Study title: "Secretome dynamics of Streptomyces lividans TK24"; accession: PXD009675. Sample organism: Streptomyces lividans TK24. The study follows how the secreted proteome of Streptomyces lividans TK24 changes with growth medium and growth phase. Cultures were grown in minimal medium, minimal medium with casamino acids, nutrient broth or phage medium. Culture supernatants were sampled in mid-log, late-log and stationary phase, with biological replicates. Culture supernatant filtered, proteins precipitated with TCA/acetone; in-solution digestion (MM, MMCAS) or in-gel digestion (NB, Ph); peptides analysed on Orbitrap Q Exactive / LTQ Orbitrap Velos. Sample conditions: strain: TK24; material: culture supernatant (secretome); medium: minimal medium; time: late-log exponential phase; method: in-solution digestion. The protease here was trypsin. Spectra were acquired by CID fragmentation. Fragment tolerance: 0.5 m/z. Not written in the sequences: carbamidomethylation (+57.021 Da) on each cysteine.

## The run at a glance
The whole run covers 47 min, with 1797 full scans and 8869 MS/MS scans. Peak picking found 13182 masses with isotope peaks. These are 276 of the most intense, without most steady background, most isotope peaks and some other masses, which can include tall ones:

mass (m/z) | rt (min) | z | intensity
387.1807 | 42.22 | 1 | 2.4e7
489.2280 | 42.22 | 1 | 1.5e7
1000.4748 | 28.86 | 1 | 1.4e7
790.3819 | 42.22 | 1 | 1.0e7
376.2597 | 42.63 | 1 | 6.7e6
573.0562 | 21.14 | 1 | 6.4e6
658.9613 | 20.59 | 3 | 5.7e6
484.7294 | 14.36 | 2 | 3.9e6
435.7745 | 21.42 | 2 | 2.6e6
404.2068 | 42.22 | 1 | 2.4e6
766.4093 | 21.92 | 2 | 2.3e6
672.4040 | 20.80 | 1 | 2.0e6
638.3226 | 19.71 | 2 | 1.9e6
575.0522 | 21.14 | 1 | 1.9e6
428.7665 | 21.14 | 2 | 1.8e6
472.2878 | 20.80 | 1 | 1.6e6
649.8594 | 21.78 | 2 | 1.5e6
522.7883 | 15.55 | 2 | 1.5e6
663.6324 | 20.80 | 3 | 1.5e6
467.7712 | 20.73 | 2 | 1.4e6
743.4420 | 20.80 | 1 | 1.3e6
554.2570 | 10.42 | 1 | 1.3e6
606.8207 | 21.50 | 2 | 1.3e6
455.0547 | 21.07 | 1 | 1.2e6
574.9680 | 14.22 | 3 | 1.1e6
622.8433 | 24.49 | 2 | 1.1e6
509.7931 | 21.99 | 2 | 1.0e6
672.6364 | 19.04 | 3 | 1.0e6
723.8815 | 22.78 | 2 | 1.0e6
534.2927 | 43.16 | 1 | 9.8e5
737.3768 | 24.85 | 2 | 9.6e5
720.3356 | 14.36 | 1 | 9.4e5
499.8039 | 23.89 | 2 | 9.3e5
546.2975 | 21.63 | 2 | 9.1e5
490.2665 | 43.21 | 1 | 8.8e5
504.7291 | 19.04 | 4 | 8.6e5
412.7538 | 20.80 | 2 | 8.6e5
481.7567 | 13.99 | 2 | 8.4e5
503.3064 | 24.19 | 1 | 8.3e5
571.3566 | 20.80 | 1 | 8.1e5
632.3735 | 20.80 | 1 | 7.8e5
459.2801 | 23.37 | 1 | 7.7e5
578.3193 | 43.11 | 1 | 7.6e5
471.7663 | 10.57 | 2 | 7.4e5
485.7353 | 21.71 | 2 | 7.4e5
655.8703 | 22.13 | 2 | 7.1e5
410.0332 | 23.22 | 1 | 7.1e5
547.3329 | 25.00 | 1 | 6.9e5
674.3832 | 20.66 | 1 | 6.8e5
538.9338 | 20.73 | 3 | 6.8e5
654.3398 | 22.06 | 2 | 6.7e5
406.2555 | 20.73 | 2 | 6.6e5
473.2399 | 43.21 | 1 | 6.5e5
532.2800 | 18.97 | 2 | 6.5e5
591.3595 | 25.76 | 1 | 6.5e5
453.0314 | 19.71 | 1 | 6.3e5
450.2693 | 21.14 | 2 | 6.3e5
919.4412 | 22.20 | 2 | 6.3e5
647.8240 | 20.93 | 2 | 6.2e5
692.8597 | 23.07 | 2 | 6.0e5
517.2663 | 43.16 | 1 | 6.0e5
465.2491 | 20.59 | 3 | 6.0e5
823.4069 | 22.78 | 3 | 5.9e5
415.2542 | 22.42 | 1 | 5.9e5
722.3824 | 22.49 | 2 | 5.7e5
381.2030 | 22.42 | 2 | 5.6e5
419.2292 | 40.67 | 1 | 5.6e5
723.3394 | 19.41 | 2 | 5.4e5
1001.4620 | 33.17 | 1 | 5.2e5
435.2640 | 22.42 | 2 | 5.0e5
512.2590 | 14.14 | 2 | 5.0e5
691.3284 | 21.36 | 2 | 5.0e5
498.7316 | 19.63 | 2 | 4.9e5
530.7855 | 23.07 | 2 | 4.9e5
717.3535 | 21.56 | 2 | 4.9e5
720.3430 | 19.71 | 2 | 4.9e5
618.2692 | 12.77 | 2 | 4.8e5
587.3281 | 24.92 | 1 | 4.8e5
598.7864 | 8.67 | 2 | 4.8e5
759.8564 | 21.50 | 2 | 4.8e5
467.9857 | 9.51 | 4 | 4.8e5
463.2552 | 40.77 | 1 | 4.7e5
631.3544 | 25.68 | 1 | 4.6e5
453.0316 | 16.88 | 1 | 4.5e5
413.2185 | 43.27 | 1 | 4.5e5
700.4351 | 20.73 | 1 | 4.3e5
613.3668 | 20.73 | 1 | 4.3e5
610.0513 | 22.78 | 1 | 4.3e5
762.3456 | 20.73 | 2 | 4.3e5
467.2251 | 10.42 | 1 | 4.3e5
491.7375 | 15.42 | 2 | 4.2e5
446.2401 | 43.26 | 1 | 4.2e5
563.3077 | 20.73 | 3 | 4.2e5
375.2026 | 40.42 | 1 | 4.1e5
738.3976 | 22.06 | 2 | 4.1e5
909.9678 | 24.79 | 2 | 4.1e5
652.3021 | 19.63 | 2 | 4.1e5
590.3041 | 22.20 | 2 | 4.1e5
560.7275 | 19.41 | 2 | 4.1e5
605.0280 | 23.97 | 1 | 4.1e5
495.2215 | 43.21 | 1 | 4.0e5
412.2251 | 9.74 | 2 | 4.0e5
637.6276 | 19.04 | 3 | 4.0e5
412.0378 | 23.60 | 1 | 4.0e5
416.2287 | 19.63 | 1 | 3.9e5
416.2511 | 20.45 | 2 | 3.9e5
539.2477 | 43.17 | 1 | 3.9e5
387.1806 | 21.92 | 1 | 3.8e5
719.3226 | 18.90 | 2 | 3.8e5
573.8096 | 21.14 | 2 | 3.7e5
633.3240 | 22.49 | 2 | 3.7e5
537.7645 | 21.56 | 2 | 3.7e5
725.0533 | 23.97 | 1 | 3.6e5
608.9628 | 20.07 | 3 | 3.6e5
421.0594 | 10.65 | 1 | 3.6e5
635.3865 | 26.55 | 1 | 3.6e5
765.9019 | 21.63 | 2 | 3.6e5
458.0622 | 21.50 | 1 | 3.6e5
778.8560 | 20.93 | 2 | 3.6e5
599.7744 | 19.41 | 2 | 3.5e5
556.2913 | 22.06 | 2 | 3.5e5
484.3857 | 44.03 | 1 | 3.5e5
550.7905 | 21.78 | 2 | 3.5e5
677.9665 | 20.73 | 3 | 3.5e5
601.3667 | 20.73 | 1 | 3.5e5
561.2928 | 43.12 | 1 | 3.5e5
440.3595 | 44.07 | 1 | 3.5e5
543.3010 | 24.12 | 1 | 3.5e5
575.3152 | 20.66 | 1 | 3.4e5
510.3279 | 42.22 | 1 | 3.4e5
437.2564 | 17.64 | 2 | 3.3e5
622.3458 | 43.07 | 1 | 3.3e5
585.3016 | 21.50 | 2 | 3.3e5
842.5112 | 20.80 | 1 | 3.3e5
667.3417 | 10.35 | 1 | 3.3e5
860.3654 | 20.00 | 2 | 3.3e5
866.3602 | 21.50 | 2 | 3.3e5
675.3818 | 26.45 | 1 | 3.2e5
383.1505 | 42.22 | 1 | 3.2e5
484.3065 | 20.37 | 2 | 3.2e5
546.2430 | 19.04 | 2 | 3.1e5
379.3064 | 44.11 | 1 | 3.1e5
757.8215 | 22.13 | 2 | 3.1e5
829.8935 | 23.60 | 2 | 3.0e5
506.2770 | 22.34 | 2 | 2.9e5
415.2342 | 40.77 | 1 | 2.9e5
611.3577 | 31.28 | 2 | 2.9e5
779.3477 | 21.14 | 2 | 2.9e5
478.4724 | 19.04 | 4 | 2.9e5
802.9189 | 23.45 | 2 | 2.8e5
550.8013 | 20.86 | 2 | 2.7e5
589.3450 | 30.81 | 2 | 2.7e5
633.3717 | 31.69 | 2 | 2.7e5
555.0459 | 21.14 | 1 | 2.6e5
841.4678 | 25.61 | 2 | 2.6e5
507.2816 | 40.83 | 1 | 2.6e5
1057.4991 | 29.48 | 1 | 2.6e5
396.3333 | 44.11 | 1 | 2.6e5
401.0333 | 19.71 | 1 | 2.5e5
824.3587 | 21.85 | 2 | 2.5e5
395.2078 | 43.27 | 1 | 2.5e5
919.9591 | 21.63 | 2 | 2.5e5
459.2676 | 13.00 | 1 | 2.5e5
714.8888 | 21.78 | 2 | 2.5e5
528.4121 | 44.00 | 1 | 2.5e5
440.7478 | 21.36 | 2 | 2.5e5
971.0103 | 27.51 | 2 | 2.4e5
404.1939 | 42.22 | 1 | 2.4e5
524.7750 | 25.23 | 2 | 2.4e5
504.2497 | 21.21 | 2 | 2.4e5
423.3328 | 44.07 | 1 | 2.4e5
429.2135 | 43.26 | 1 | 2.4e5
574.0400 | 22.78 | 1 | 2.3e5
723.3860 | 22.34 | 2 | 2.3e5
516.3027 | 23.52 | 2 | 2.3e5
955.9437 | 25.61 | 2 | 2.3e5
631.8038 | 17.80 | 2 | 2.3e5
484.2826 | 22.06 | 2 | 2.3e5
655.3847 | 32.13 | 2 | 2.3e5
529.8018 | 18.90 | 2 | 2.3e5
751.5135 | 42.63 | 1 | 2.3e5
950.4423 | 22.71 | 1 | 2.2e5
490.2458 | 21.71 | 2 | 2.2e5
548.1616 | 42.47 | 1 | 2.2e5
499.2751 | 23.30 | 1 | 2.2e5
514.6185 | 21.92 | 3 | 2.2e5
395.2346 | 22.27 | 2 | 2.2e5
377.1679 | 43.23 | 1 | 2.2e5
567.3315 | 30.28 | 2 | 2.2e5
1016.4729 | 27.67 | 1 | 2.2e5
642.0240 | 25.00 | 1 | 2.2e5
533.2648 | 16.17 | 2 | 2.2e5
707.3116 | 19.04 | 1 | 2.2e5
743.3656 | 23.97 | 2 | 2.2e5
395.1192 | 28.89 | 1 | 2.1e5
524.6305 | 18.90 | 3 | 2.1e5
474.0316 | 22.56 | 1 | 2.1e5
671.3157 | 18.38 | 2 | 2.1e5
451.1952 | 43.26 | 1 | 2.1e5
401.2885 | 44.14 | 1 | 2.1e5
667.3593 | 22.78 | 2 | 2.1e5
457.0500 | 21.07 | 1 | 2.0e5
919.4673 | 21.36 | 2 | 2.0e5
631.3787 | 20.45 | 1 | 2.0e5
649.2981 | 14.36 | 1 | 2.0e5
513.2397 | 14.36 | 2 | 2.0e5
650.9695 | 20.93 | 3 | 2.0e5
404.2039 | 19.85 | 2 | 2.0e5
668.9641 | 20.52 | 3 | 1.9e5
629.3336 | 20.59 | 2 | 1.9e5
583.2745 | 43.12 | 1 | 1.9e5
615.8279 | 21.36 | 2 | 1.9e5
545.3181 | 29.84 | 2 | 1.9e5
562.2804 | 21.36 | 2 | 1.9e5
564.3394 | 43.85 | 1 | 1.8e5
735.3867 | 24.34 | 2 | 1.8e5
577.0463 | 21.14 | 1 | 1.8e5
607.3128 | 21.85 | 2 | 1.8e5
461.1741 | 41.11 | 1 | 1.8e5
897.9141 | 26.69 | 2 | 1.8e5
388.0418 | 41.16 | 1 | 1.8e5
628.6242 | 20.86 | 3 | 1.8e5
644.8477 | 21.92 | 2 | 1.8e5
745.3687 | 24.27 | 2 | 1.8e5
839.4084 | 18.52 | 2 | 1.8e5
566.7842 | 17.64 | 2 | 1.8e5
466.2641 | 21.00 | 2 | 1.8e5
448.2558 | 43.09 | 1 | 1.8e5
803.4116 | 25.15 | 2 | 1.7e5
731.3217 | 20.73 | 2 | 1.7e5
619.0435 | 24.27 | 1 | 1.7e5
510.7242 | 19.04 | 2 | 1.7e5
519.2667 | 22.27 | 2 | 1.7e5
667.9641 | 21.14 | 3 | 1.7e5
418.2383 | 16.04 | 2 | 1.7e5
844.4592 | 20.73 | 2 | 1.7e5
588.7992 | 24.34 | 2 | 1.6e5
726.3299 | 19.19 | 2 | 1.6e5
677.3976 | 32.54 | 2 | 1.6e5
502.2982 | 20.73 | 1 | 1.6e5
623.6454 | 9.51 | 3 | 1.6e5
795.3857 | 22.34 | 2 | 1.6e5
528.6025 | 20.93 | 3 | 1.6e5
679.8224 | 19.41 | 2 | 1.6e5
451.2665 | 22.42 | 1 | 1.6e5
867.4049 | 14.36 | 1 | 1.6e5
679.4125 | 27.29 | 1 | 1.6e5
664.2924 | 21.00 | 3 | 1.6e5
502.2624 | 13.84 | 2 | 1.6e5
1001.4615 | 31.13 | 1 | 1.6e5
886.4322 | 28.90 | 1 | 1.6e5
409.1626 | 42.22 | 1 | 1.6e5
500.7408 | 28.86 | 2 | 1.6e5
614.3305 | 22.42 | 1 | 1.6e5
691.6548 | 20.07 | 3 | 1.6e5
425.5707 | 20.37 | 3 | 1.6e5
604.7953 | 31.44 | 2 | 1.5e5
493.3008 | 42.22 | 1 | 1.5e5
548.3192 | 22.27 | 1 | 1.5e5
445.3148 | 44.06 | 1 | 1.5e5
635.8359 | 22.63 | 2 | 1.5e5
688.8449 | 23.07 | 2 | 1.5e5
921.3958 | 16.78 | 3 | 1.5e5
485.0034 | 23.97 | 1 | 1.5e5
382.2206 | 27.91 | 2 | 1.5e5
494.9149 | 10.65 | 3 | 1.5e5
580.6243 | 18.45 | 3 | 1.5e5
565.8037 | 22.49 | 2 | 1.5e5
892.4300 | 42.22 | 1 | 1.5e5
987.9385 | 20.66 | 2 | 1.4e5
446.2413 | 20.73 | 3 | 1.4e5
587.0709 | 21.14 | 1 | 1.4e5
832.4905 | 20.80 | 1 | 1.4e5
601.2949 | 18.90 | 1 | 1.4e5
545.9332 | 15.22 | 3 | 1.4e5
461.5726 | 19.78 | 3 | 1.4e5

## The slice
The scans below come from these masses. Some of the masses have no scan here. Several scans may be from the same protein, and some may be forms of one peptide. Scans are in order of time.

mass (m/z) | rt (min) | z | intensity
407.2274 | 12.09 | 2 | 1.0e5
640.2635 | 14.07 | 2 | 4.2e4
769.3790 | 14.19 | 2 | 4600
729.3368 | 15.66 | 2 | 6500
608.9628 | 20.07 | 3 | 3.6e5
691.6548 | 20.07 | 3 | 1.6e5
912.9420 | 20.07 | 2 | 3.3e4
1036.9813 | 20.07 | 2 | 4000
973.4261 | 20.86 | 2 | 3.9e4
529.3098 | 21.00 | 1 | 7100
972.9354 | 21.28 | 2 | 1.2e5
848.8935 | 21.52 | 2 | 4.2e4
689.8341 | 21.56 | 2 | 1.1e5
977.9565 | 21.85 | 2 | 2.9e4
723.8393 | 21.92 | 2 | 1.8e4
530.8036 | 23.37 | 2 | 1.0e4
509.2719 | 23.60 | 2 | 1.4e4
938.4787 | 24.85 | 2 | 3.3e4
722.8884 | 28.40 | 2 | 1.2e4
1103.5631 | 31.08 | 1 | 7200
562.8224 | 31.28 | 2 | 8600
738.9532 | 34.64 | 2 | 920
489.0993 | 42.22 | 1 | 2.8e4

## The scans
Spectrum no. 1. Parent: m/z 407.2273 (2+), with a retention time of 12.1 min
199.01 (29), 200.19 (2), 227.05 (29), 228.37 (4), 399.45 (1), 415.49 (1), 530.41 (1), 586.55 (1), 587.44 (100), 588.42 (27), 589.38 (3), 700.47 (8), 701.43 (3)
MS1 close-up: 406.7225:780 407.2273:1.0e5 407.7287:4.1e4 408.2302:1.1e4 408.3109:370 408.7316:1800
Proposed sequence: ILGDNPGK [very strong]
From: Secreted protein (SLIV_07145, A0ABM5QX61)
Peaks accounted for: {"y6": 587.44, "b2": 227.05, "y6 isotope": 588.42, "y7": 700.47, "y7 isotope": 701.43, "b4": 399.45}

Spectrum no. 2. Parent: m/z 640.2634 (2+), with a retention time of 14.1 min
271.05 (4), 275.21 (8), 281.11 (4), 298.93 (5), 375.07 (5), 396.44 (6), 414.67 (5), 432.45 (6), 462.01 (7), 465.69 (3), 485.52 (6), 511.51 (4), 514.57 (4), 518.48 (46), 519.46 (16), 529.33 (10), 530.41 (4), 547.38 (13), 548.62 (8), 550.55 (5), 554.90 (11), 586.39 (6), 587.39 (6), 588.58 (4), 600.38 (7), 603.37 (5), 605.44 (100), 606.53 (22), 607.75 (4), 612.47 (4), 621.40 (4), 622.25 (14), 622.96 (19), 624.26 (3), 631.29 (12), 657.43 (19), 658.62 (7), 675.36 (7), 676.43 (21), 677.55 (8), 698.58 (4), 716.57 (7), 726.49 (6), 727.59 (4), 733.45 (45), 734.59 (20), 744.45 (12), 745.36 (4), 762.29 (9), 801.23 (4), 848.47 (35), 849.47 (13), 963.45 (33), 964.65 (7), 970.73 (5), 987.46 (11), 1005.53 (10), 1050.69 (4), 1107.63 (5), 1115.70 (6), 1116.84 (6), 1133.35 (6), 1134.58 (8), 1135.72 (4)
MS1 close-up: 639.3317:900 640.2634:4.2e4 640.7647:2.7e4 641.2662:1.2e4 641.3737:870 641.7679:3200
Proposed sequence: GDGSDDGASGWQK [very strong]
From: Secreted protein (SLIV_07145, A0ABM5QX61)
Peaks accounted for: {"y5": 605.44, "y4": 518.48, "y7": 733.45, "y8": 848.47, "y9": 963.45, "y5 isotope": 606.53, "y6": 676.43, "y7 isotope": 734.59, "b8-H2O": 657.43, "y4 isotope": 519.46, "y8 isotope": 849.47, "b6": 547.38, "b9-H2O": 744.45, "parent-H2O++": 631.29, "b11-H2O": 987.46, "b11": 1005.53, "b6-H2O": 529.33, "b9": 762.29, "y6 isotope": 677.55, "y2": 275.21, "b8": 675.36, "b8-H2O isotope": 658.62, "y11": 1107.63, "b9-H2O isotope": 745.36, "b6-H2O isotope": 530.41}

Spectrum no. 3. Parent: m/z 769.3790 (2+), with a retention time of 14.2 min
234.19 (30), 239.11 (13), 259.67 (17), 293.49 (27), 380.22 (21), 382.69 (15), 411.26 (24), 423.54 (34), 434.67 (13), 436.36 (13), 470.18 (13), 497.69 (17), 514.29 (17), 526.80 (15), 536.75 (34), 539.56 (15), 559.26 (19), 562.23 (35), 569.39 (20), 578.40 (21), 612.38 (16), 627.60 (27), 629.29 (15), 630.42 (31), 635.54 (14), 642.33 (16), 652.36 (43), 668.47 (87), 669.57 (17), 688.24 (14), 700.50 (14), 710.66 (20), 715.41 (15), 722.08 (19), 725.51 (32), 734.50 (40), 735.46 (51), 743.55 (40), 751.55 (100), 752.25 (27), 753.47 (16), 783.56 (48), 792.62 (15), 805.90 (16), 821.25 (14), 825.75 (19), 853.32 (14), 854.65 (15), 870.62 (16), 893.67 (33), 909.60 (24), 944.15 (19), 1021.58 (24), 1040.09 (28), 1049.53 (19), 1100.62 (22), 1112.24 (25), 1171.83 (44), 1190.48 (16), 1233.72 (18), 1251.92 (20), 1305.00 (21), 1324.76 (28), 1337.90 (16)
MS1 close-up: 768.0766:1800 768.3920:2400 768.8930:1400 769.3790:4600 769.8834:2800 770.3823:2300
Proposed sequence: IAQDAQKDAYEASK [strong]
From: Secreted protein (SLIV_07145, A0ABM5QX61)
Peaks accounted for: {"y6": 668.47, "y7": 783.56, "y2": 234.19, "b6": 627.60, "b4-NH3": 411.26, "y9-H2O": 1021.58, "b11": 1233.72, "y6 isotope": 669.57, "b8": 870.62}

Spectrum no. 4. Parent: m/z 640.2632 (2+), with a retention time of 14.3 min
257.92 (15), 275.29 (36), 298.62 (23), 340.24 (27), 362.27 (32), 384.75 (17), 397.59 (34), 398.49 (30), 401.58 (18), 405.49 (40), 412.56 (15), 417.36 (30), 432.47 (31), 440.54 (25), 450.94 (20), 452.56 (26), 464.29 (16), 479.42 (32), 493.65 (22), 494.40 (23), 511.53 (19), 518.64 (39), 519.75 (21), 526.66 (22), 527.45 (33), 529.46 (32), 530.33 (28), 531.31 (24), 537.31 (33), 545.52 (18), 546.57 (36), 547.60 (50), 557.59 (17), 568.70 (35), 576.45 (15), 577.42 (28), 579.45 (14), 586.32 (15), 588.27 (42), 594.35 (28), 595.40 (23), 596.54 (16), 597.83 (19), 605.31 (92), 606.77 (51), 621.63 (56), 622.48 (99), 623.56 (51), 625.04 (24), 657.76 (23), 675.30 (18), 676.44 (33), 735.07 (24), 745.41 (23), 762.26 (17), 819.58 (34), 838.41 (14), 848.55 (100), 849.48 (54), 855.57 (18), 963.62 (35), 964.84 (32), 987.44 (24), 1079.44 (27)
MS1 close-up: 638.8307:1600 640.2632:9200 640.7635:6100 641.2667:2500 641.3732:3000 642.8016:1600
The same precursor as scan 2 and at about the same time. The peaks in common include that scan's b8, b9, y2, y4, y5, y6, y8 and y9.
Proposed sequence: GDGSDDGASGWQK [very strong]
From: Secreted protein (SLIV_07145, A0ABM5QX61)
Peaks accounted for: {"y8": 848.55, "y5": 605.31, "y8 isotope": 849.48, "y4": 518.64, "y2": 275.29, "y9": 963.62, "b10": 819.58, "y6": 676.44, "b5": 432.47, "b11-H2O": 987.44, "b8": 675.30, "b9": 762.26, "b7-H2O": 586.32}

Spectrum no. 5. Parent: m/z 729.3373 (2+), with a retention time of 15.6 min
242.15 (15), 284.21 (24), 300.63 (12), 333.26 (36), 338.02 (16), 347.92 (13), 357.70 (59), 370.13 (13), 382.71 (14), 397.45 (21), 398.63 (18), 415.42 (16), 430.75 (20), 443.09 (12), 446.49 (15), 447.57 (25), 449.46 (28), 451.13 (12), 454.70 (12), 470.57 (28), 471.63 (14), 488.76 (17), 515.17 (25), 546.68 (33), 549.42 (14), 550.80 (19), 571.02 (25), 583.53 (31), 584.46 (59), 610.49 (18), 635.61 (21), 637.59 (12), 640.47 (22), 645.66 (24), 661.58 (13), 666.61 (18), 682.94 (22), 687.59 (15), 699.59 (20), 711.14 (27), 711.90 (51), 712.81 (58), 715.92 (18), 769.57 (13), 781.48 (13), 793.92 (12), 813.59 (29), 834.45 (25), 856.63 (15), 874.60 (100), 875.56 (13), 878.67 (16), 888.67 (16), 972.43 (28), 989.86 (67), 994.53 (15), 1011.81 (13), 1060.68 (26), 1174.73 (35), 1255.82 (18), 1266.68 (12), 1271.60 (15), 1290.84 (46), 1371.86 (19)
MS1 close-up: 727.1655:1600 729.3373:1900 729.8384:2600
Proposed sequence: PADNADNDVVNSAR [very strong]
From: Secreted protein (SLIV_07145, A0ABM5QX61)
Peaks accounted for: {"y8": 874.60, "y9": 989.86, "b6": 584.46, "y3": 333.26, "y11": 1174.73, "y5": 546.68, "b8": 813.59, "y10": 1060.68, "y4": 447.57, "y6": 645.66, "b3": 284.21, "b10-NH3": 994.53, "y8-H2O": 856.63, "b10": 1011.81, "y8 isotope": 875.56, "b13-NH3": 1266.68}

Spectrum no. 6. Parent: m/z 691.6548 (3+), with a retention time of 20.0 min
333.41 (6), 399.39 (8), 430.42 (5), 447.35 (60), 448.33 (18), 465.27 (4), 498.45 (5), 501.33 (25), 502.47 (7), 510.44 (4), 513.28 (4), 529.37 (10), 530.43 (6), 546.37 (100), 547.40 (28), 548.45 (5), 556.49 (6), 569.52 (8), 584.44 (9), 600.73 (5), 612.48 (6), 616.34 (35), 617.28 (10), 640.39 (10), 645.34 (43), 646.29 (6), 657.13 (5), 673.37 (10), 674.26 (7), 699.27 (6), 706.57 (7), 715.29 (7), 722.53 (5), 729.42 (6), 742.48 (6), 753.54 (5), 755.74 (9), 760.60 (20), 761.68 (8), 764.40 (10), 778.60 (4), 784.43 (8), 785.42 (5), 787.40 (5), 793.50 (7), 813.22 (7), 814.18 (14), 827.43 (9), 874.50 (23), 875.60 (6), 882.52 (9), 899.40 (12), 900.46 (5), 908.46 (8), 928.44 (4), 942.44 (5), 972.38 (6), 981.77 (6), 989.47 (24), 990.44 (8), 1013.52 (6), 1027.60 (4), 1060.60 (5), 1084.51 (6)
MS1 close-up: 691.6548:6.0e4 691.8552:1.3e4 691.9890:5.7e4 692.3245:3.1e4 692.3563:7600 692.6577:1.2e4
Compared with scan 5, this peptide measures about 615.28 Da heavier. Shared peaks include that scan's y4, y5, y8, y9 and y10. Moved by the same mass: scan 5's b3 to 899.40 (b9 here).
Proposed sequence: KESGVDPADNADNDVVNSAR [very strong]
From: Secreted protein (SLIV_07145, A0ABM5QX61)
Peaks accounted for: {"y5": 546.37, "y4": 447.35, "y6 or y12++": 645.34, "b6": 616.34, "y5 isotope": 547.40, "b5": 501.33, "y9": 989.47, "y8": 874.50, "y7": 760.60, "y4 isotope": 448.33, "b16++": 814.18, "b9": 899.40, "b6 isotope": 617.28, "y5-NH3": 529.37, "b15++": 764.40, "y16-H2O++": 827.43, "b9-NH3": 882.52, "y9 isotope": 990.44, "b8": 784.43, "y18++": 908.46, "y7 isotope": 761.68, "b5 isotope": 502.47, "y14++": 729.42, "b10": 1013.52, "y8 isotope": 875.60, "y7-H2O": 742.48, "b11": 1084.51, "b9 isotope": 900.46, "y10": 1060.60, "b8 isotope": 785.42}

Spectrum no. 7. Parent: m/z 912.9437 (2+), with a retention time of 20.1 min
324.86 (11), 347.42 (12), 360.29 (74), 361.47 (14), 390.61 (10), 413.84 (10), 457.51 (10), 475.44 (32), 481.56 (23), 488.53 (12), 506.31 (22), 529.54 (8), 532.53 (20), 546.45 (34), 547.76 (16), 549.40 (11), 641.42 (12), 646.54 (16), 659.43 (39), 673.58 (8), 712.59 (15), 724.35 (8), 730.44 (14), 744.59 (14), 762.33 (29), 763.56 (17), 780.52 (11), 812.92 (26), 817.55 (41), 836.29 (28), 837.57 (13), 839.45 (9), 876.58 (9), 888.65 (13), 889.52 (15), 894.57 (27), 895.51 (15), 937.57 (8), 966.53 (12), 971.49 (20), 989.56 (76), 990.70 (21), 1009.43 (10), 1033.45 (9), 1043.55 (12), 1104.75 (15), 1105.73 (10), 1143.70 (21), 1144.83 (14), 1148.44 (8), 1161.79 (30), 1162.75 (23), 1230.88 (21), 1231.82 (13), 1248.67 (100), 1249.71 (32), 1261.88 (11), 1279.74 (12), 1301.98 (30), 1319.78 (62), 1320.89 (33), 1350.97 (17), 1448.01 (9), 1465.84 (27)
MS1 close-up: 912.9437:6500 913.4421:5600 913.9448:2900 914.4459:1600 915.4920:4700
Proposed sequence: AEAAYASGDTASALAN[+0.9840]GRK [strong]
From: Secreted protein (SLIV_07145, A0ABM5QX61)
Peaks accounted for: {"y13": 1248.67, "y10": 989.56, "y3": 360.29, "y14": 1319.78, "y8": 817.55, "y6": 659.43, "y5": 546.45, "y14 isotope": 1320.89, "y13 isotope": 1249.71, "y4": 475.44, "y12": 1161.79, "b9": 836.29, "b16 or y15-NH3": 1465.84, "y12 isotope": 1162.75, "b5": 506.31, "y12-H2O": 1143.70, "y10 isotope": 990.70, "y7-H2O": 712.59, "y11": 1104.75, "y7": 730.44, "y12-H2O isotope": 1144.83, "y3 isotope": 361.47, "y9": 888.65, "y6-H2O": 641.42, "b14": 1279.74, "a6": 549.40, "y11 isotope": 1105.73, "b10": 937.57}

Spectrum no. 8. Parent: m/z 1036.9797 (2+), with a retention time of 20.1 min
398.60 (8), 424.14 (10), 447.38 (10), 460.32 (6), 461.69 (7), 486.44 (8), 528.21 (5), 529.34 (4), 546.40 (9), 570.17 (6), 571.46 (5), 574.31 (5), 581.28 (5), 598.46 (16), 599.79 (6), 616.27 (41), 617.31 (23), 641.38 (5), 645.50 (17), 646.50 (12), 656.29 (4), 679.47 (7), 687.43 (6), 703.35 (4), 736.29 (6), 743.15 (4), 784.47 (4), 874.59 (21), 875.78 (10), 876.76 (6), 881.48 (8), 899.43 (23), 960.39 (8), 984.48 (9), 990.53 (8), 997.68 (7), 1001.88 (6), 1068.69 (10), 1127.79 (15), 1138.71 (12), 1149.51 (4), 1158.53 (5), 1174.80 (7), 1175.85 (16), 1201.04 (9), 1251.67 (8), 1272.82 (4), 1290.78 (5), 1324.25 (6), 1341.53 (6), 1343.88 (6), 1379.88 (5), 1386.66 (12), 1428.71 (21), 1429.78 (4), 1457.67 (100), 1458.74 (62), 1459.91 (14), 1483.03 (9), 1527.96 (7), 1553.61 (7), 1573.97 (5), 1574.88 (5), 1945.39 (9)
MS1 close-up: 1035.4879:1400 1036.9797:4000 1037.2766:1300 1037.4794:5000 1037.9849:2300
The same neutral mass as scan 6, in a different charge state and at about the same time. Shared peaks include that scan's b6, b8, b9, y4, y5 and y8.
Proposed sequence: KESGVDPADNADNDVVNSAR [strong]
From: Secreted protein (SLIV_07145, A0ABM5QX61)
Peaks accounted for: {"y14": 1457.67, "y14 isotope": 1458.74, "b6": 616.27, "b9": 899.43, "b14": 1428.71, "y8": 874.59, "y6": 645.50, "b6-H2O": 598.46, "y8 isotope": 875.78, "y4": 447.38, "y5": 546.40, "b9-H2O": 881.48, "y11": 1174.80, "b15": 1527.96, "b14 isotope": 1429.78, "b8": 784.47}

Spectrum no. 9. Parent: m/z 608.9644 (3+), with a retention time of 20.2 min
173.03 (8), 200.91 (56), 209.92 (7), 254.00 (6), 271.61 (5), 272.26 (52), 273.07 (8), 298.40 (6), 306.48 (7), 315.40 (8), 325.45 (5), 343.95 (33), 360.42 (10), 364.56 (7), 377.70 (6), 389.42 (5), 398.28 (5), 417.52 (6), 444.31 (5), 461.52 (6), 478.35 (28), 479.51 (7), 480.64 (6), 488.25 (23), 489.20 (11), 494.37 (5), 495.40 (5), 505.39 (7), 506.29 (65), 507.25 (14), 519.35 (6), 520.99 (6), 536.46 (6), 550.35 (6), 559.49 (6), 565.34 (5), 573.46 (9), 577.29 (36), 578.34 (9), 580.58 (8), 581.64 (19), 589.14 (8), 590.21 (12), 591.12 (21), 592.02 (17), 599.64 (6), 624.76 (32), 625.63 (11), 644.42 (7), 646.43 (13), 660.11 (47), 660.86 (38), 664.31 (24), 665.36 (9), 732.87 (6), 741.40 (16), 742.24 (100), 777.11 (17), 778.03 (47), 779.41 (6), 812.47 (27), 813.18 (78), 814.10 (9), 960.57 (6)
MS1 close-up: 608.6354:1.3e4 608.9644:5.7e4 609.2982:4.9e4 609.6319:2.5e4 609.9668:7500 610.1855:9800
Proposed sequence: AEAAYASGDTASALAN[+0.9840]GRK [moderate]
From: Secreted protein (SLIV_07145, A0ABM5QX61), if the peptide is right
Peaks accounted for: {"y15++": 742.24, "y17++": 813.18, "b5": 506.29, "b3": 272.26, "y14++": 660.11, "b6": 577.29, "y13++": 624.76, "b7": 664.31, "b5-H2O": 488.25, "y12++": 581.64, "b5 isotope": 507.25, "b6 isotope": 578.34, "b7 isotope": 665.36, "a2": 173.03}

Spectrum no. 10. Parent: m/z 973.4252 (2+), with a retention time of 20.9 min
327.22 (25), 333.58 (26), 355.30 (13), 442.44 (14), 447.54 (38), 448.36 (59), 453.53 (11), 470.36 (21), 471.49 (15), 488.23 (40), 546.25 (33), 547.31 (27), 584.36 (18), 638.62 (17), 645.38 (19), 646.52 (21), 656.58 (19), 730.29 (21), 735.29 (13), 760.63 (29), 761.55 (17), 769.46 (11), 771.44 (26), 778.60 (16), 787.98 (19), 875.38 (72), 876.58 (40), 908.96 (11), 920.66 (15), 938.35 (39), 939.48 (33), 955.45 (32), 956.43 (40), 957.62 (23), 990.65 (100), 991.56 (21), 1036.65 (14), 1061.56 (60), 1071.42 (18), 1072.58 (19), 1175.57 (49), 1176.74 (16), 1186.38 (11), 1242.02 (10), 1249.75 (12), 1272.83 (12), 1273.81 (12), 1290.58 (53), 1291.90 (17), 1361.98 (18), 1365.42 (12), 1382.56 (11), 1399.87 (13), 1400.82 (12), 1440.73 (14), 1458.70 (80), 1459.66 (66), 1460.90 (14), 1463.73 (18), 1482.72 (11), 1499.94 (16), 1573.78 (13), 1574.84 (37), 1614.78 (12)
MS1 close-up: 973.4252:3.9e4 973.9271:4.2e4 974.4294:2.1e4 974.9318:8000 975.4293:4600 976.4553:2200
Against scan 6, this peptide measures about 127.11 Da lighter. Shared peaks include scan 6's y4, y5, y7 and y18++.
Proposed sequence: ESGVDPADNADN[+0.9840]DVVNSAR [strong]
From: Secreted protein (SLIV_07145, A0ABM5QX61)
Peaks accounted for: {"y9": 990.65, "y14": 1458.70, "y8": 875.38, "y14 isotope": 1459.66, "y10": 1061.56, "y12": 1290.58, "y11": 1175.57, "b5": 488.23, "b10": 956.43, "b10-H2O": 938.35, "y4": 447.54, "y5": 546.25, "y7": 760.63, "b8": 771.44, "b10 isotope": 957.62, "b5-H2O": 470.36, "y9 isotope": 991.56, "y6": 645.38, "b7": 656.58, "b11": 1071.42, "y7 isotope": 761.55, "y11 isotope": 1176.74, "y14-H2O": 1440.73, "y15": 1573.78, "b4-H2O": 355.30, "b12": 1186.38, "y18++": 908.96, "b14-H2O": 1382.56, "b15-NH3": 1482.72}

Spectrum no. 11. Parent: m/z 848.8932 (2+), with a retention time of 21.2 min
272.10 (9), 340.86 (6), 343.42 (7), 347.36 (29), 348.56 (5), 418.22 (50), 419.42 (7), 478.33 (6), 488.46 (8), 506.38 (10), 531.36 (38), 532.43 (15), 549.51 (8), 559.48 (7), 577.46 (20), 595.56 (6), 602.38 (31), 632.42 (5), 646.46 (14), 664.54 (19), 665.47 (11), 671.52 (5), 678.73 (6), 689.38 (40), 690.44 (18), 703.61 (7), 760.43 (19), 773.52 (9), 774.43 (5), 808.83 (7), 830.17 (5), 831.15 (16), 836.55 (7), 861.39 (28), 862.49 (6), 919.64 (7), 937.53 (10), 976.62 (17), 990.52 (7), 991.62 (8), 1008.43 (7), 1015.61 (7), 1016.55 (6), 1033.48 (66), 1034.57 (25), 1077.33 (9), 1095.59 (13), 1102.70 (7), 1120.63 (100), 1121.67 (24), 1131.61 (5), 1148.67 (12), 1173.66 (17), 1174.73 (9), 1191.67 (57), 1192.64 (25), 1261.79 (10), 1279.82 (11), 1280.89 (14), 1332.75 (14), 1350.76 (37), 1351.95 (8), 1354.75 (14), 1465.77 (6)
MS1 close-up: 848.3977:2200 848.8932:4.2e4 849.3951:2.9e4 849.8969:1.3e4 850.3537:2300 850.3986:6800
Relative to scan 7, this peptide measures about 128.10 Da lighter. Recurring here: scan 7's b5, b9, b10 and b14. Moved by the same mass: scan 7's y4 to 347.36 (y3 here), y5 to 418.22 (y4 here), y6 to 531.36 (y5 here), y7 to 602.38 (y6 here), y8 to 689.38 (y7 here).
Proposed sequence: AEAAYASGDTASALAN[+0.9840]GR [strong]
From: Secreted protein (SLIV_07145, A0ABM5QX61)
Peaks accounted for: {"y12": 1120.63, "y11": 1033.48, "y13": 1191.67, "y4": 418.22, "y7": 689.38, "y5": 531.36, "b15": 1350.76, "y6": 602.38, "y3": 347.36, "y9": 861.39, "y11 isotope": 1034.57, "y13 isotope": 1192.64, "y12 isotope": 1121.67, "b6": 577.46, "b7": 664.54, "y8": 760.43, "y7 isotope": 690.44, "y10": 976.62, "y13-H2O": 1173.66, "y5 isotope": 532.43, "b7-H2O": 646.46, "y14": 1354.75, "b15-H2O": 1332.75, "b12": 1095.59, "b13-H2O": 1148.67, "b14": 1279.82, "b7 isotope": 665.47, "b5": 506.38, "b14-H2O": 1261.79, "b10": 937.53, "b3": 272.10, "y13-H2O isotope": 1174.73, "a6": 549.51, "b15 isotope": 1351.95, "b5-H2O": 488.46, "b10-H2O": 919.64, "y4 isotope": 419.42, "b9": 836.55, "b6-H2O": 559.48, "b11": 1008.43, "y11-H2O": 1015.61, "b4": 343.42, "y12-H2O": 1102.70, "b11-H2O": 990.52, "a5": 478.33, "b16": 1465.77, "y9 isotope": 862.49, "y7-H2O": 671.52}

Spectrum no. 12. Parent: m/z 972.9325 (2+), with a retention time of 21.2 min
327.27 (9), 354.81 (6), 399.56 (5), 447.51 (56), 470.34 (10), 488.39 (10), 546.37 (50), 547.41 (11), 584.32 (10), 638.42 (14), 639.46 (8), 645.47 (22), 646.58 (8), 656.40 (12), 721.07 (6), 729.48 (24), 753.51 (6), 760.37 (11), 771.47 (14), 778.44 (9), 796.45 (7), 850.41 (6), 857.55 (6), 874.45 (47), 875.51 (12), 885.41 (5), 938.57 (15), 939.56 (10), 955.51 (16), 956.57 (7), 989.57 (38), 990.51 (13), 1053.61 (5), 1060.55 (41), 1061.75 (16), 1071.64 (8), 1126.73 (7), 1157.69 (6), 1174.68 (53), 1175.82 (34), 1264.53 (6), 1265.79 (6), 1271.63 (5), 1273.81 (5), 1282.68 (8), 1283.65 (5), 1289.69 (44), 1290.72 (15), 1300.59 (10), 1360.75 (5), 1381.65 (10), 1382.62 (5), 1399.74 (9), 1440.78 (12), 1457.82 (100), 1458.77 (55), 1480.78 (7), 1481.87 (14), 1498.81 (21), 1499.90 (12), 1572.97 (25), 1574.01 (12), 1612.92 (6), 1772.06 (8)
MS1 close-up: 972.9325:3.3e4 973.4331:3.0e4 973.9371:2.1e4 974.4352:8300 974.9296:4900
Compared with scan 10, this peptide measures about 0.99 Da lighter. Shared peaks include scan 10's b5, b7, b8, b11, y4, y5, y6 and y7.
Proposed sequence: ESGVDPADNADNDVVNSAR [very strong]
From: Secreted protein (SLIV_07145, A0ABM5QX61)
Peaks accounted for: {"y14": 1457.82, "y4": 447.51, "y14 isotope": 1458.77, "y11": 1174.68, "y5": 546.37, "y8": 874.45, "y12": 1289.69, "y10": 1060.55, "y9": 989.57, "y11 isotope": 1175.82, "y15": 1572.97, "y14++": 729.48, "y6": 645.47, "b15": 1498.81, "y12 isotope": 1290.72, "b10-H2O": 938.57, "b7-H2O": 638.42, "b8": 771.47, "y9 isotope": 990.51, "b7": 656.40, "b15 isotope": 1499.90, "y15 isotope": 1574.01, "y8 isotope": 875.51, "y14-NH3": 1440.78, "y5 isotope": 547.41, "y7": 760.37, "b5": 488.39, "b14-H2O": 1381.65, "b5-H2O": 470.34, "b13": 1300.59, "b10-H2O isotope": 939.56, "b14": 1399.74, "b11": 1071.64, "y6 isotope": 646.58, "b13-H2O": 1282.68, "b7-H2O isotope": 639.46, "b15-H2O": 1480.78, "b8-H2O": 753.51, "b16": 1612.92, "y13": 1360.75, "b9": 885.41, "b11-H2O": 1053.61, "y12-H2O": 1271.63}

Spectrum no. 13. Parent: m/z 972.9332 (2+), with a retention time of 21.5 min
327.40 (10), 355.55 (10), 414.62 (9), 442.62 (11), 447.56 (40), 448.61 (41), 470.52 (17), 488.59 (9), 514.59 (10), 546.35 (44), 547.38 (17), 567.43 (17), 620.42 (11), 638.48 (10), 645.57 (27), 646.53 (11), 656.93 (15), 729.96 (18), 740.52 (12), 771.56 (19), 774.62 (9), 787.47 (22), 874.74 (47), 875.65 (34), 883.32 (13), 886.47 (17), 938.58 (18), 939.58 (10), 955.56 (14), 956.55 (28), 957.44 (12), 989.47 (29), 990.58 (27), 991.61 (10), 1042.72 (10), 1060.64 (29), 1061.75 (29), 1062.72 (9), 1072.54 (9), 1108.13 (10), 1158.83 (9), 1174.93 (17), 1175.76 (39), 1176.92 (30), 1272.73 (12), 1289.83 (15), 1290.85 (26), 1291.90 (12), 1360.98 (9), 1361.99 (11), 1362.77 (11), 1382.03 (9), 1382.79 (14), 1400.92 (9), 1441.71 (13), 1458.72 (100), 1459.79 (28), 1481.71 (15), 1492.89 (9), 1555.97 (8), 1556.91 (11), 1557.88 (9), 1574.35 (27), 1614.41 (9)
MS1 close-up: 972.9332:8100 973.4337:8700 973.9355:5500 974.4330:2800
The same precursor as scan 12 and at about the same time. Shared peaks include that scan's y5, y6, y8, y9, y10, y11, y12 and y13.
Proposed sequence: ESGVDPADNADNDVVNSAR [very strong]
From: Secreted protein (SLIV_07145, A0ABM5QX61)
Peaks accounted for: {"y8": 874.74, "y5": 546.35, "y4": 447.56, "y8 isotope": 875.65, "y10": 1060.64, "y9": 989.47, "b10": 956.55, "y6": 645.57, "b8": 771.56, "b10-H2O": 938.58, "y5 isotope": 547.38, "b6-H2O": 567.43, "y11": 1174.93, "b15-NH3": 1481.71, "y12": 1289.83, "b14-NH3": 1382.79, "y12-NH3 or a13": 1272.73, "b10 isotope": 957.44, "y6 isotope": 646.53, "y10-H2O": 1042.72, "b10-H2O isotope": 939.58, "b7-H2O": 638.48, "b5": 488.59, "y13": 1360.98}

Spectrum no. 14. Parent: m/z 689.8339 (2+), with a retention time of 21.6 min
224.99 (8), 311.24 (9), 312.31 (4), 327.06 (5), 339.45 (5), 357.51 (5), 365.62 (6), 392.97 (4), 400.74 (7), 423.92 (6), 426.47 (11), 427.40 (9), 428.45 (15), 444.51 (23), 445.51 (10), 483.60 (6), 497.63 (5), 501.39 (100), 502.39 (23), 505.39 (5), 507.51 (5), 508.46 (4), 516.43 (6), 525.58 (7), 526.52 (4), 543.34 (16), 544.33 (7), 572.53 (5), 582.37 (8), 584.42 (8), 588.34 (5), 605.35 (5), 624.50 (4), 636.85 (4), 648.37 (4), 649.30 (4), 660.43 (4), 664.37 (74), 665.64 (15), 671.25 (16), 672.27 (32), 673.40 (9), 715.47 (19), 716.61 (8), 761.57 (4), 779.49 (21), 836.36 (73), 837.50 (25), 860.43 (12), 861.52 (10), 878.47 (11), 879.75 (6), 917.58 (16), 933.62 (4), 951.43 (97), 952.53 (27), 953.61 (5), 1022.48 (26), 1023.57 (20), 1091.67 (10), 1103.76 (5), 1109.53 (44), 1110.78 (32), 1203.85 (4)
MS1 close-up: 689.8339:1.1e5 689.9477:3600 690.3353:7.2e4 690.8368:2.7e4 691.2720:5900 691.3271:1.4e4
Proposed sequence: LGVSADGDYGPATR [very strong]
From: Peptidoglycan binding protein (SLIV_36485, A0ABN4E639)
Peaks accounted for: {"y5": 501.39, "y9": 951.43, "y6": 664.37, "y8": 836.36, "y11": 1109.53, "y9 isotope": 952.53, "y10": 1022.48, "y8 isotope": 837.50, "y4": 444.51, "y5 isotope": 502.39, "y7": 779.49, "y10 isotope": 1023.57, "b8": 715.47, "b6": 543.34, "b5": 428.45, "b9-H2O": 860.43, "b9": 878.47, "y4 isotope": 445.51, "b8 isotope": 716.61, "b7-H2O": 582.37, "b6 isotope": 544.33, "y7-H2O": 761.57, "y9-H2O": 933.62}

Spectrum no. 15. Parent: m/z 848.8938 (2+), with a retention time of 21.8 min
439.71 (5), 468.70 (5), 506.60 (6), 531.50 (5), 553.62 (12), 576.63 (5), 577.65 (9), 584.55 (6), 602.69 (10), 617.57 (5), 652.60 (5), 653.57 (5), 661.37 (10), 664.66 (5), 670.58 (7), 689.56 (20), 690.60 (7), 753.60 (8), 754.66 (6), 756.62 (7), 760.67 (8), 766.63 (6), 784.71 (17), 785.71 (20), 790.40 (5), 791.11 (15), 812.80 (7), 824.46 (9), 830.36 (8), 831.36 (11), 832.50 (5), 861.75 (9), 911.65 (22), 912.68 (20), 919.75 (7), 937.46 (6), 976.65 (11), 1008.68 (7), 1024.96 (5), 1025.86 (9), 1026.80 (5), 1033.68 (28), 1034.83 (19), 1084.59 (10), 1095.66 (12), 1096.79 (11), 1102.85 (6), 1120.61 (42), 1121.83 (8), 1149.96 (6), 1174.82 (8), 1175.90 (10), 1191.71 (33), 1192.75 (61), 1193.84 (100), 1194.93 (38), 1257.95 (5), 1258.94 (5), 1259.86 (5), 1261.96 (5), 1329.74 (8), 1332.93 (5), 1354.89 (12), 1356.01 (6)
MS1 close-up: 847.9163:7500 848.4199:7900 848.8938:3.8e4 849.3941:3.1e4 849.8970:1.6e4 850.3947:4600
The same precursor as scan 11. The peaks in common include scan 11's y7, y8, y9, y10, y11, y12, y13 and y14.
Proposed sequence: AEAAYASGDTASALAN[+0.9840]GR [strong]
From: Secreted protein (SLIV_07145, A0ABM5QX61)
Peaks accounted for: {"y12": 1120.61, "y13": 1191.71, "y11": 1033.68, "y7": 689.56, "y11 isotope": 1034.83, "b12": 1095.66, "y14": 1354.89, "y10": 976.65, "y6": 602.69, "y9": 861.75, "y8": 760.67, "b11": 1008.68, "y7 isotope": 690.60, "y14 isotope": 1356.01, "y6-H2O": 584.55, "b10": 937.46, "b15-H2O": 1332.93, "y5": 531.50}

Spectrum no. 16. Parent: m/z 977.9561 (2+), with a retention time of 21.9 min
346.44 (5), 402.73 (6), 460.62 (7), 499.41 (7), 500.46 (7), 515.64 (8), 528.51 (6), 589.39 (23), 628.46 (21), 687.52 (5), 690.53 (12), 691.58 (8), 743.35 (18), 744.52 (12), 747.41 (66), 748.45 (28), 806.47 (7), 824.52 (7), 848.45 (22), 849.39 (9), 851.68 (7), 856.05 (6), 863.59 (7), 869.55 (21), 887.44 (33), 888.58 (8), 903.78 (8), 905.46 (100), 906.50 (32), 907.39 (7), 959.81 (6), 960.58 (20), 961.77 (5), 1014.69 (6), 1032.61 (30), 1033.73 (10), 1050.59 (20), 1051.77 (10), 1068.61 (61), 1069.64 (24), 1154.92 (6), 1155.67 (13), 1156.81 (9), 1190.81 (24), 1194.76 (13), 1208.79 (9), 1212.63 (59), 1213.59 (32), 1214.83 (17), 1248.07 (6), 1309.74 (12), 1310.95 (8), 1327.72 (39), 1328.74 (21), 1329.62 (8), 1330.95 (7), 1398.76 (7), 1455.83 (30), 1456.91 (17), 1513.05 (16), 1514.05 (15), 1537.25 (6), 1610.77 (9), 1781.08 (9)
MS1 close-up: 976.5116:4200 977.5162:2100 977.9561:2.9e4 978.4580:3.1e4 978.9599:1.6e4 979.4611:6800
Proposed sequence: IIDTGGADGSYGTGTEDAVR [very strong]
From: Peptidoglycan binding protein (SLIV_36485, A0ABN4E639)
Peaks accounted for: {"y9": 905.46, "y7": 747.41, "y10": 1068.61, "y12": 1212.63, "y13": 1327.72, "b10": 887.44, "y12 isotope": 1213.59, "y9 isotope": 906.50, "b11-H2O": 1032.61, "y15": 1455.83, "y7 isotope": 748.45, "y10 isotope": 1069.64, "y5": 589.39, "y8": 848.45, "y13 isotope": 1328.74, "b7": 628.46, "b10-H2O": 869.55, "b11": 1050.59, "b8": 743.35, "y15 isotope": 1456.91, "y11": 1155.67, "y13-H2O": 1309.74, "y6": 690.53, "b11 isotope": 1051.77, "b11-H2O isotope": 1033.73, "y11 isotope": 1156.81, "b17": 1610.77, "y8 isotope": 849.39, "b5": 500.46, "y14": 1398.76, "y18-H2O++": 856.05}

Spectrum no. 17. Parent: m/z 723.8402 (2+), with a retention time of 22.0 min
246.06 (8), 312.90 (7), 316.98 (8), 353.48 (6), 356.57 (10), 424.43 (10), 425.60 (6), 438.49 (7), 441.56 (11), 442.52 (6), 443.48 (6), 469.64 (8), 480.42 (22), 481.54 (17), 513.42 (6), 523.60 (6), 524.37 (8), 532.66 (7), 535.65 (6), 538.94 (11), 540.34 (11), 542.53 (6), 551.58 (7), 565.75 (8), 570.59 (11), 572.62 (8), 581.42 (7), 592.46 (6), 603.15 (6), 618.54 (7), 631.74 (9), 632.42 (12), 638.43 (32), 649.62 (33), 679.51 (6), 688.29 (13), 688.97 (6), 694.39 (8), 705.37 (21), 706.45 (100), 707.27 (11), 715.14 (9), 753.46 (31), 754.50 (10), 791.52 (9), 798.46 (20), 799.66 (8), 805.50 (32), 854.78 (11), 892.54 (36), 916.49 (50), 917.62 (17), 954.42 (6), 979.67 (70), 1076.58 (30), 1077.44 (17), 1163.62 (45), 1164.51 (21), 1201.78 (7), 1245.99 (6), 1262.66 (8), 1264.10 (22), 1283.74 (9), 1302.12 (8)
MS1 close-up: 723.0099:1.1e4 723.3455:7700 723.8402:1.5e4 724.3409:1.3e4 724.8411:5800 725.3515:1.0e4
Proposed sequence: AIVSCYDGTYAAR [very strong]
From: Peptidoglycan binding protein (SLIV_36485, A0ABN4E639)
Peaks accounted for: {"y8": 916.49, "y10": 1163.62, "y6": 638.43, "y7": 753.46, "y9": 1076.58, "y4": 480.42, "y10 isotope": 1164.51, "y8 isotope": 917.62, "y9 isotope": 1077.44, "y12++": 688.29, "y9++": 538.94, "y7 isotope": 754.50, "y11++": 631.74, "parent-H2O++": 715.14, "b7-H2O": 791.52, "b6": 694.39, "y11": 1262.66, "b11": 1201.78, "y5": 581.42, "y12-H2O++": 679.51, "b5-H2O": 513.42}

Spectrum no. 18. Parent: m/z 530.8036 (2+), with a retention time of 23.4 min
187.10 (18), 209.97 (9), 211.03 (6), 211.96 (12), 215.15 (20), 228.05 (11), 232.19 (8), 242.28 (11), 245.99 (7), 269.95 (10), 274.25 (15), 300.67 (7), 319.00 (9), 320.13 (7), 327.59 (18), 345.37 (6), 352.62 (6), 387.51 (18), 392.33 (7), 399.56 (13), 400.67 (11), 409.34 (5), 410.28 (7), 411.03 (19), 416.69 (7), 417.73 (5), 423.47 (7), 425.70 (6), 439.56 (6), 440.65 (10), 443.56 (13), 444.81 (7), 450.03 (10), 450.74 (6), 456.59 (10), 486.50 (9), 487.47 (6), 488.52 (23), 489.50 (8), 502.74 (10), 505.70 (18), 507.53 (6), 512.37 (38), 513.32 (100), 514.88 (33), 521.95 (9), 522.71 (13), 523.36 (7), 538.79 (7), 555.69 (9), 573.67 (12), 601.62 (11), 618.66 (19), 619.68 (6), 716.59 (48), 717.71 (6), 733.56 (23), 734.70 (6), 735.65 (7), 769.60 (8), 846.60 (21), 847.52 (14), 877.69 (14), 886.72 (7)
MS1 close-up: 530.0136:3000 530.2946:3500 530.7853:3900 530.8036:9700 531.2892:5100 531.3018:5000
Proposed sequence: GSTVDLTLVR [very strong]
From: D-alanyl-D-alanine dipeptidase (SLIV_30780, A0ABM5RAE5)
Peaks accounted for: {"y6": 716.59, "y4": 488.52, "y3": 387.51, "y2": 274.25, "y5": 601.62, "y9++": 502.74, "parent-H2O++": 521.95, "b8-H2O": 769.60, "y4 isotope": 489.50, "b9": 886.72, "y6 isotope": 717.71, "b4": 345.37}

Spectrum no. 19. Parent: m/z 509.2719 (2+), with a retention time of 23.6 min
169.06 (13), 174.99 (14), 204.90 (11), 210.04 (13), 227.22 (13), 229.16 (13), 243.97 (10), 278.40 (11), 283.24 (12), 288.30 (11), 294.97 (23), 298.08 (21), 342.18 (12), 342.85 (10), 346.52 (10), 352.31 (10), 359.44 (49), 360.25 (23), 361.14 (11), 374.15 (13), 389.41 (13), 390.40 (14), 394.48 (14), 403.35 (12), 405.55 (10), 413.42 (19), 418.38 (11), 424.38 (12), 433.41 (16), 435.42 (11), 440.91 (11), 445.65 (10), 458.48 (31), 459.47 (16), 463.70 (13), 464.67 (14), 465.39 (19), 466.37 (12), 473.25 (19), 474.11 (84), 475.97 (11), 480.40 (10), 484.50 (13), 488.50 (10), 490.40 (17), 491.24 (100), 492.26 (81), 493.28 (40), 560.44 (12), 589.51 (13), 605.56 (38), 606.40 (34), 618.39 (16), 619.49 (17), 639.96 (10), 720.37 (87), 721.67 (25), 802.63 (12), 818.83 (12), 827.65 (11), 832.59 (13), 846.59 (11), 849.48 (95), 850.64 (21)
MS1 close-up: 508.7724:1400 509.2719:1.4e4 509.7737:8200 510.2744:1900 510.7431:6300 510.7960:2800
Proposed sequence: APEDFVALR [very strong]
From: D-alanyl-D-alanine dipeptidase (SLIV_30780, A0ABM5RAE5)
Peaks accounted for: {"y7": 849.48, "y6": 720.37, "y8++": 474.11, "y3": 359.44, "y5": 605.56, "y4": 458.48, "y7 isotope": 850.64, "b4": 413.42, "b2": 169.06, "b5": 560.44, "y2": 288.30}

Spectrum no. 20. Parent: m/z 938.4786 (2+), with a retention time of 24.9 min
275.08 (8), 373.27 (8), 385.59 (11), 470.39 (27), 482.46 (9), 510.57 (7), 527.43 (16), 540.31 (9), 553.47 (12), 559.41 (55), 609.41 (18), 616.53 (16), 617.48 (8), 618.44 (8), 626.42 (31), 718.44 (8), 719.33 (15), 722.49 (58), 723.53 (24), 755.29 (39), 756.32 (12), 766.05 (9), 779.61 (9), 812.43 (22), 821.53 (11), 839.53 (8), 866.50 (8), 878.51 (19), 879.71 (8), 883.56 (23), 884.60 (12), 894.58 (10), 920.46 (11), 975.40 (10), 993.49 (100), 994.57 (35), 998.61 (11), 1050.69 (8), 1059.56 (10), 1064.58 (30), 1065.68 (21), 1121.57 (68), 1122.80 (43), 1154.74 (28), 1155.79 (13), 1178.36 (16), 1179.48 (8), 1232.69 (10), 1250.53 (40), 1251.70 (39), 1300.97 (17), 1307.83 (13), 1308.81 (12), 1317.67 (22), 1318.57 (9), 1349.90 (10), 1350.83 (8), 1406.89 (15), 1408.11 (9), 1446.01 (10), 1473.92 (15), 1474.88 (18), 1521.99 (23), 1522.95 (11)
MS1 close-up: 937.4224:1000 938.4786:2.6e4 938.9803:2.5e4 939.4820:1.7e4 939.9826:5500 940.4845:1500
Proposed sequence: none found

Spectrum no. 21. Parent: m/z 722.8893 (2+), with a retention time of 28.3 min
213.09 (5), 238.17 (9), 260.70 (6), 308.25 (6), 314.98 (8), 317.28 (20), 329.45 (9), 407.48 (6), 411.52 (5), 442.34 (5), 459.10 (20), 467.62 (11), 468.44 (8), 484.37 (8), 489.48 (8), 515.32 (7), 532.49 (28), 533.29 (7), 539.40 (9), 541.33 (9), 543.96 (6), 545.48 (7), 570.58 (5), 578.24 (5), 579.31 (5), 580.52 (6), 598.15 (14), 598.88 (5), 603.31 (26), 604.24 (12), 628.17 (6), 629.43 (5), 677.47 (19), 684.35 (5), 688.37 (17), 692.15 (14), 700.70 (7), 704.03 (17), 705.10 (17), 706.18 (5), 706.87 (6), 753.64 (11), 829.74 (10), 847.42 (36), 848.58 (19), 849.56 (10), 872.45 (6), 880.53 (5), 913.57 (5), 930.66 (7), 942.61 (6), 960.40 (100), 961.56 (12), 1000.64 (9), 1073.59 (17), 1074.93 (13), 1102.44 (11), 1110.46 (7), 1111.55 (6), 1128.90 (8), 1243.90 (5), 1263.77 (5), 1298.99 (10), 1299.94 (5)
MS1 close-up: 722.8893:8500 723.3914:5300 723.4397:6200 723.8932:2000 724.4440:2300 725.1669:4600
Proposed sequence: GVSQILEDASQGLK [very strong]
From: Secreted protein (SLIV_07145, A0ABM5QX61)
Peaks accounted for: {"y9": 960.40, "y8": 847.42, "y5": 532.49, "y6": 603.31, "y3": 317.28, "y8 isotope": 848.58, "y10": 1073.59, "b6": 598.15, "y9 isotope": 961.56, "y6 isotope": 604.24, "b10": 1000.64, "y5 isotope": 533.29, "b11-H2O": 1110.46, "y5-NH3": 515.32, "y9-H2O": 942.61, "b6-H2O": 580.52, "b9": 913.57}

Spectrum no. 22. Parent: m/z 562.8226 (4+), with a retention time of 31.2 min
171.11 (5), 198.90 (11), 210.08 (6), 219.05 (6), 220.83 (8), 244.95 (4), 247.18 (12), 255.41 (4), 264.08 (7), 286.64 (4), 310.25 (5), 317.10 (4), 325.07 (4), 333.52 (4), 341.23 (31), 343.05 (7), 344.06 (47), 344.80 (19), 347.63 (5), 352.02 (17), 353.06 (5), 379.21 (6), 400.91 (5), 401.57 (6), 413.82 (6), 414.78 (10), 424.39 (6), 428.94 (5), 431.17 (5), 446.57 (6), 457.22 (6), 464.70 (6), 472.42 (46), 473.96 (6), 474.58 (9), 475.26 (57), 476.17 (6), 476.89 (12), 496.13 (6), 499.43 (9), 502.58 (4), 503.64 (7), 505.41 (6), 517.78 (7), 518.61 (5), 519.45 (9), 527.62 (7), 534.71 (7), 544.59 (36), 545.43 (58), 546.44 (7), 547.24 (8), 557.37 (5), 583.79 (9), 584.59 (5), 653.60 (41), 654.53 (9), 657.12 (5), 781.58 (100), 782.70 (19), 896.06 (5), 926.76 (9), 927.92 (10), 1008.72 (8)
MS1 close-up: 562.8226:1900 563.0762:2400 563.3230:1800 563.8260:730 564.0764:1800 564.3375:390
Proposed sequence: no peptide assigned

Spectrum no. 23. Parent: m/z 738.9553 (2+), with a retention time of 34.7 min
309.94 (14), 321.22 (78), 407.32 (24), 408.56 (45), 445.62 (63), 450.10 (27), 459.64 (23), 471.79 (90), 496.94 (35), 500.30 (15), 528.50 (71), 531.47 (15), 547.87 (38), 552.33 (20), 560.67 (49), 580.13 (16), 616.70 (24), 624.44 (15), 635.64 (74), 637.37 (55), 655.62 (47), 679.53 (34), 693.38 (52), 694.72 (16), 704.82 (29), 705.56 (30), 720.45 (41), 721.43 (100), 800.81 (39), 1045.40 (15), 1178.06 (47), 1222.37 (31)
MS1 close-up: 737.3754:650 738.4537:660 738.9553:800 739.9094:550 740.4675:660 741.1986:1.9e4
Proposed sequence: unassigned

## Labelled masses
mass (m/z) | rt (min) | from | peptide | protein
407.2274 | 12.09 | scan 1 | ILGDNPGK | Secreted protein (A0ABM5QX61)
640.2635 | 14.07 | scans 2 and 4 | GDGSDDGASGWQK | Secreted protein (A0ABM5QX61)
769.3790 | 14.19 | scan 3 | IAQDAQKDAYEASK | Secreted protein (A0ABM5QX61)
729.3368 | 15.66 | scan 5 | PADNADNDVVNSAR | Secreted protein (A0ABM5QX61)
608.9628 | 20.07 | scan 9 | AEAAYASGDTASALAN[+0.9840]GRK (uncertain) | Secreted protein (A0ABM5QX61), if the peptide is right
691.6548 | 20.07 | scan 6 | KESGVDPADNADNDVVNSAR | Secreted protein (A0ABM5QX61)
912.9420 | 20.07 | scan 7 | AEAAYASGDTASALAN[+0.9840]GRK | Secreted protein (A0ABM5QX61)
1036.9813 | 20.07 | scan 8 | KESGVDPADNADNDVVNSAR | Secreted protein (A0ABM5QX61)
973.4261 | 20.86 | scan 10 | ESGVDPADNADN[+0.9840]DVVNSAR | Secreted protein (A0ABM5QX61)
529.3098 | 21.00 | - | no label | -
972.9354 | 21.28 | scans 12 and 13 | ESGVDPADNADNDVVNSAR | Secreted protein (A0ABM5QX61)
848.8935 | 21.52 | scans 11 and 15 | AEAAYASGDTASALAN[+0.9840]GR | Secreted protein (A0ABM5QX61)
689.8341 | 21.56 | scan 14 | LGVSADGDYGPATR | Peptidoglycan binding protein (A0ABN4E639)
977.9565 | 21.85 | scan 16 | IIDTGGADGSYGTGTEDAVR | Peptidoglycan binding protein (A0ABN4E639)
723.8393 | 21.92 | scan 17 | AIVSCYDGTYAAR | Peptidoglycan binding protein (A0ABN4E639)
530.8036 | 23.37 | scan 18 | GSTVDLTLVR | D-alanyl-D-alanine dipeptidase (A0ABM5RAE5)
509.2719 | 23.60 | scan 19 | APEDFVALR | D-alanyl-D-alanine dipeptidase (A0ABM5RAE5)
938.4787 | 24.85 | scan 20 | no label | -
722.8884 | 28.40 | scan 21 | GVSQILEDASQGLK | Secreted protein (A0ABM5QX61)
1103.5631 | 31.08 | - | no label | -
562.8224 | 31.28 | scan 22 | no label | -
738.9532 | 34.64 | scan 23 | no label | -
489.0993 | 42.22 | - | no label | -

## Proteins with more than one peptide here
- Scans 1, 2, 3, 4, 5, 6, 7, 8, 10, 11, 12, 13, 15 and 21: 9 peptides of Secreted protein (SLIV_07145, A0ABM5QX61). These scans cover residues 595-613, 712-719, 817-830, 974-1006 and 1096-1109 of its 1156 residues. Scan 9 may belong here too.
- Scans 14, 16 and 17: 3 peptides of Peptidoglycan binding protein (SLIV_36485, A0ABN4E639). These scans cover residues 93-105, 107-126 and 133-146 of its 168 residues.
- Scans 18 and 19: 2 peptides of D-alanyl-D-alanine dipeptidase (SLIV_30780, A0ABM5RAE5). These scans cover residues 41-49 and 159-168 of its 274 residues.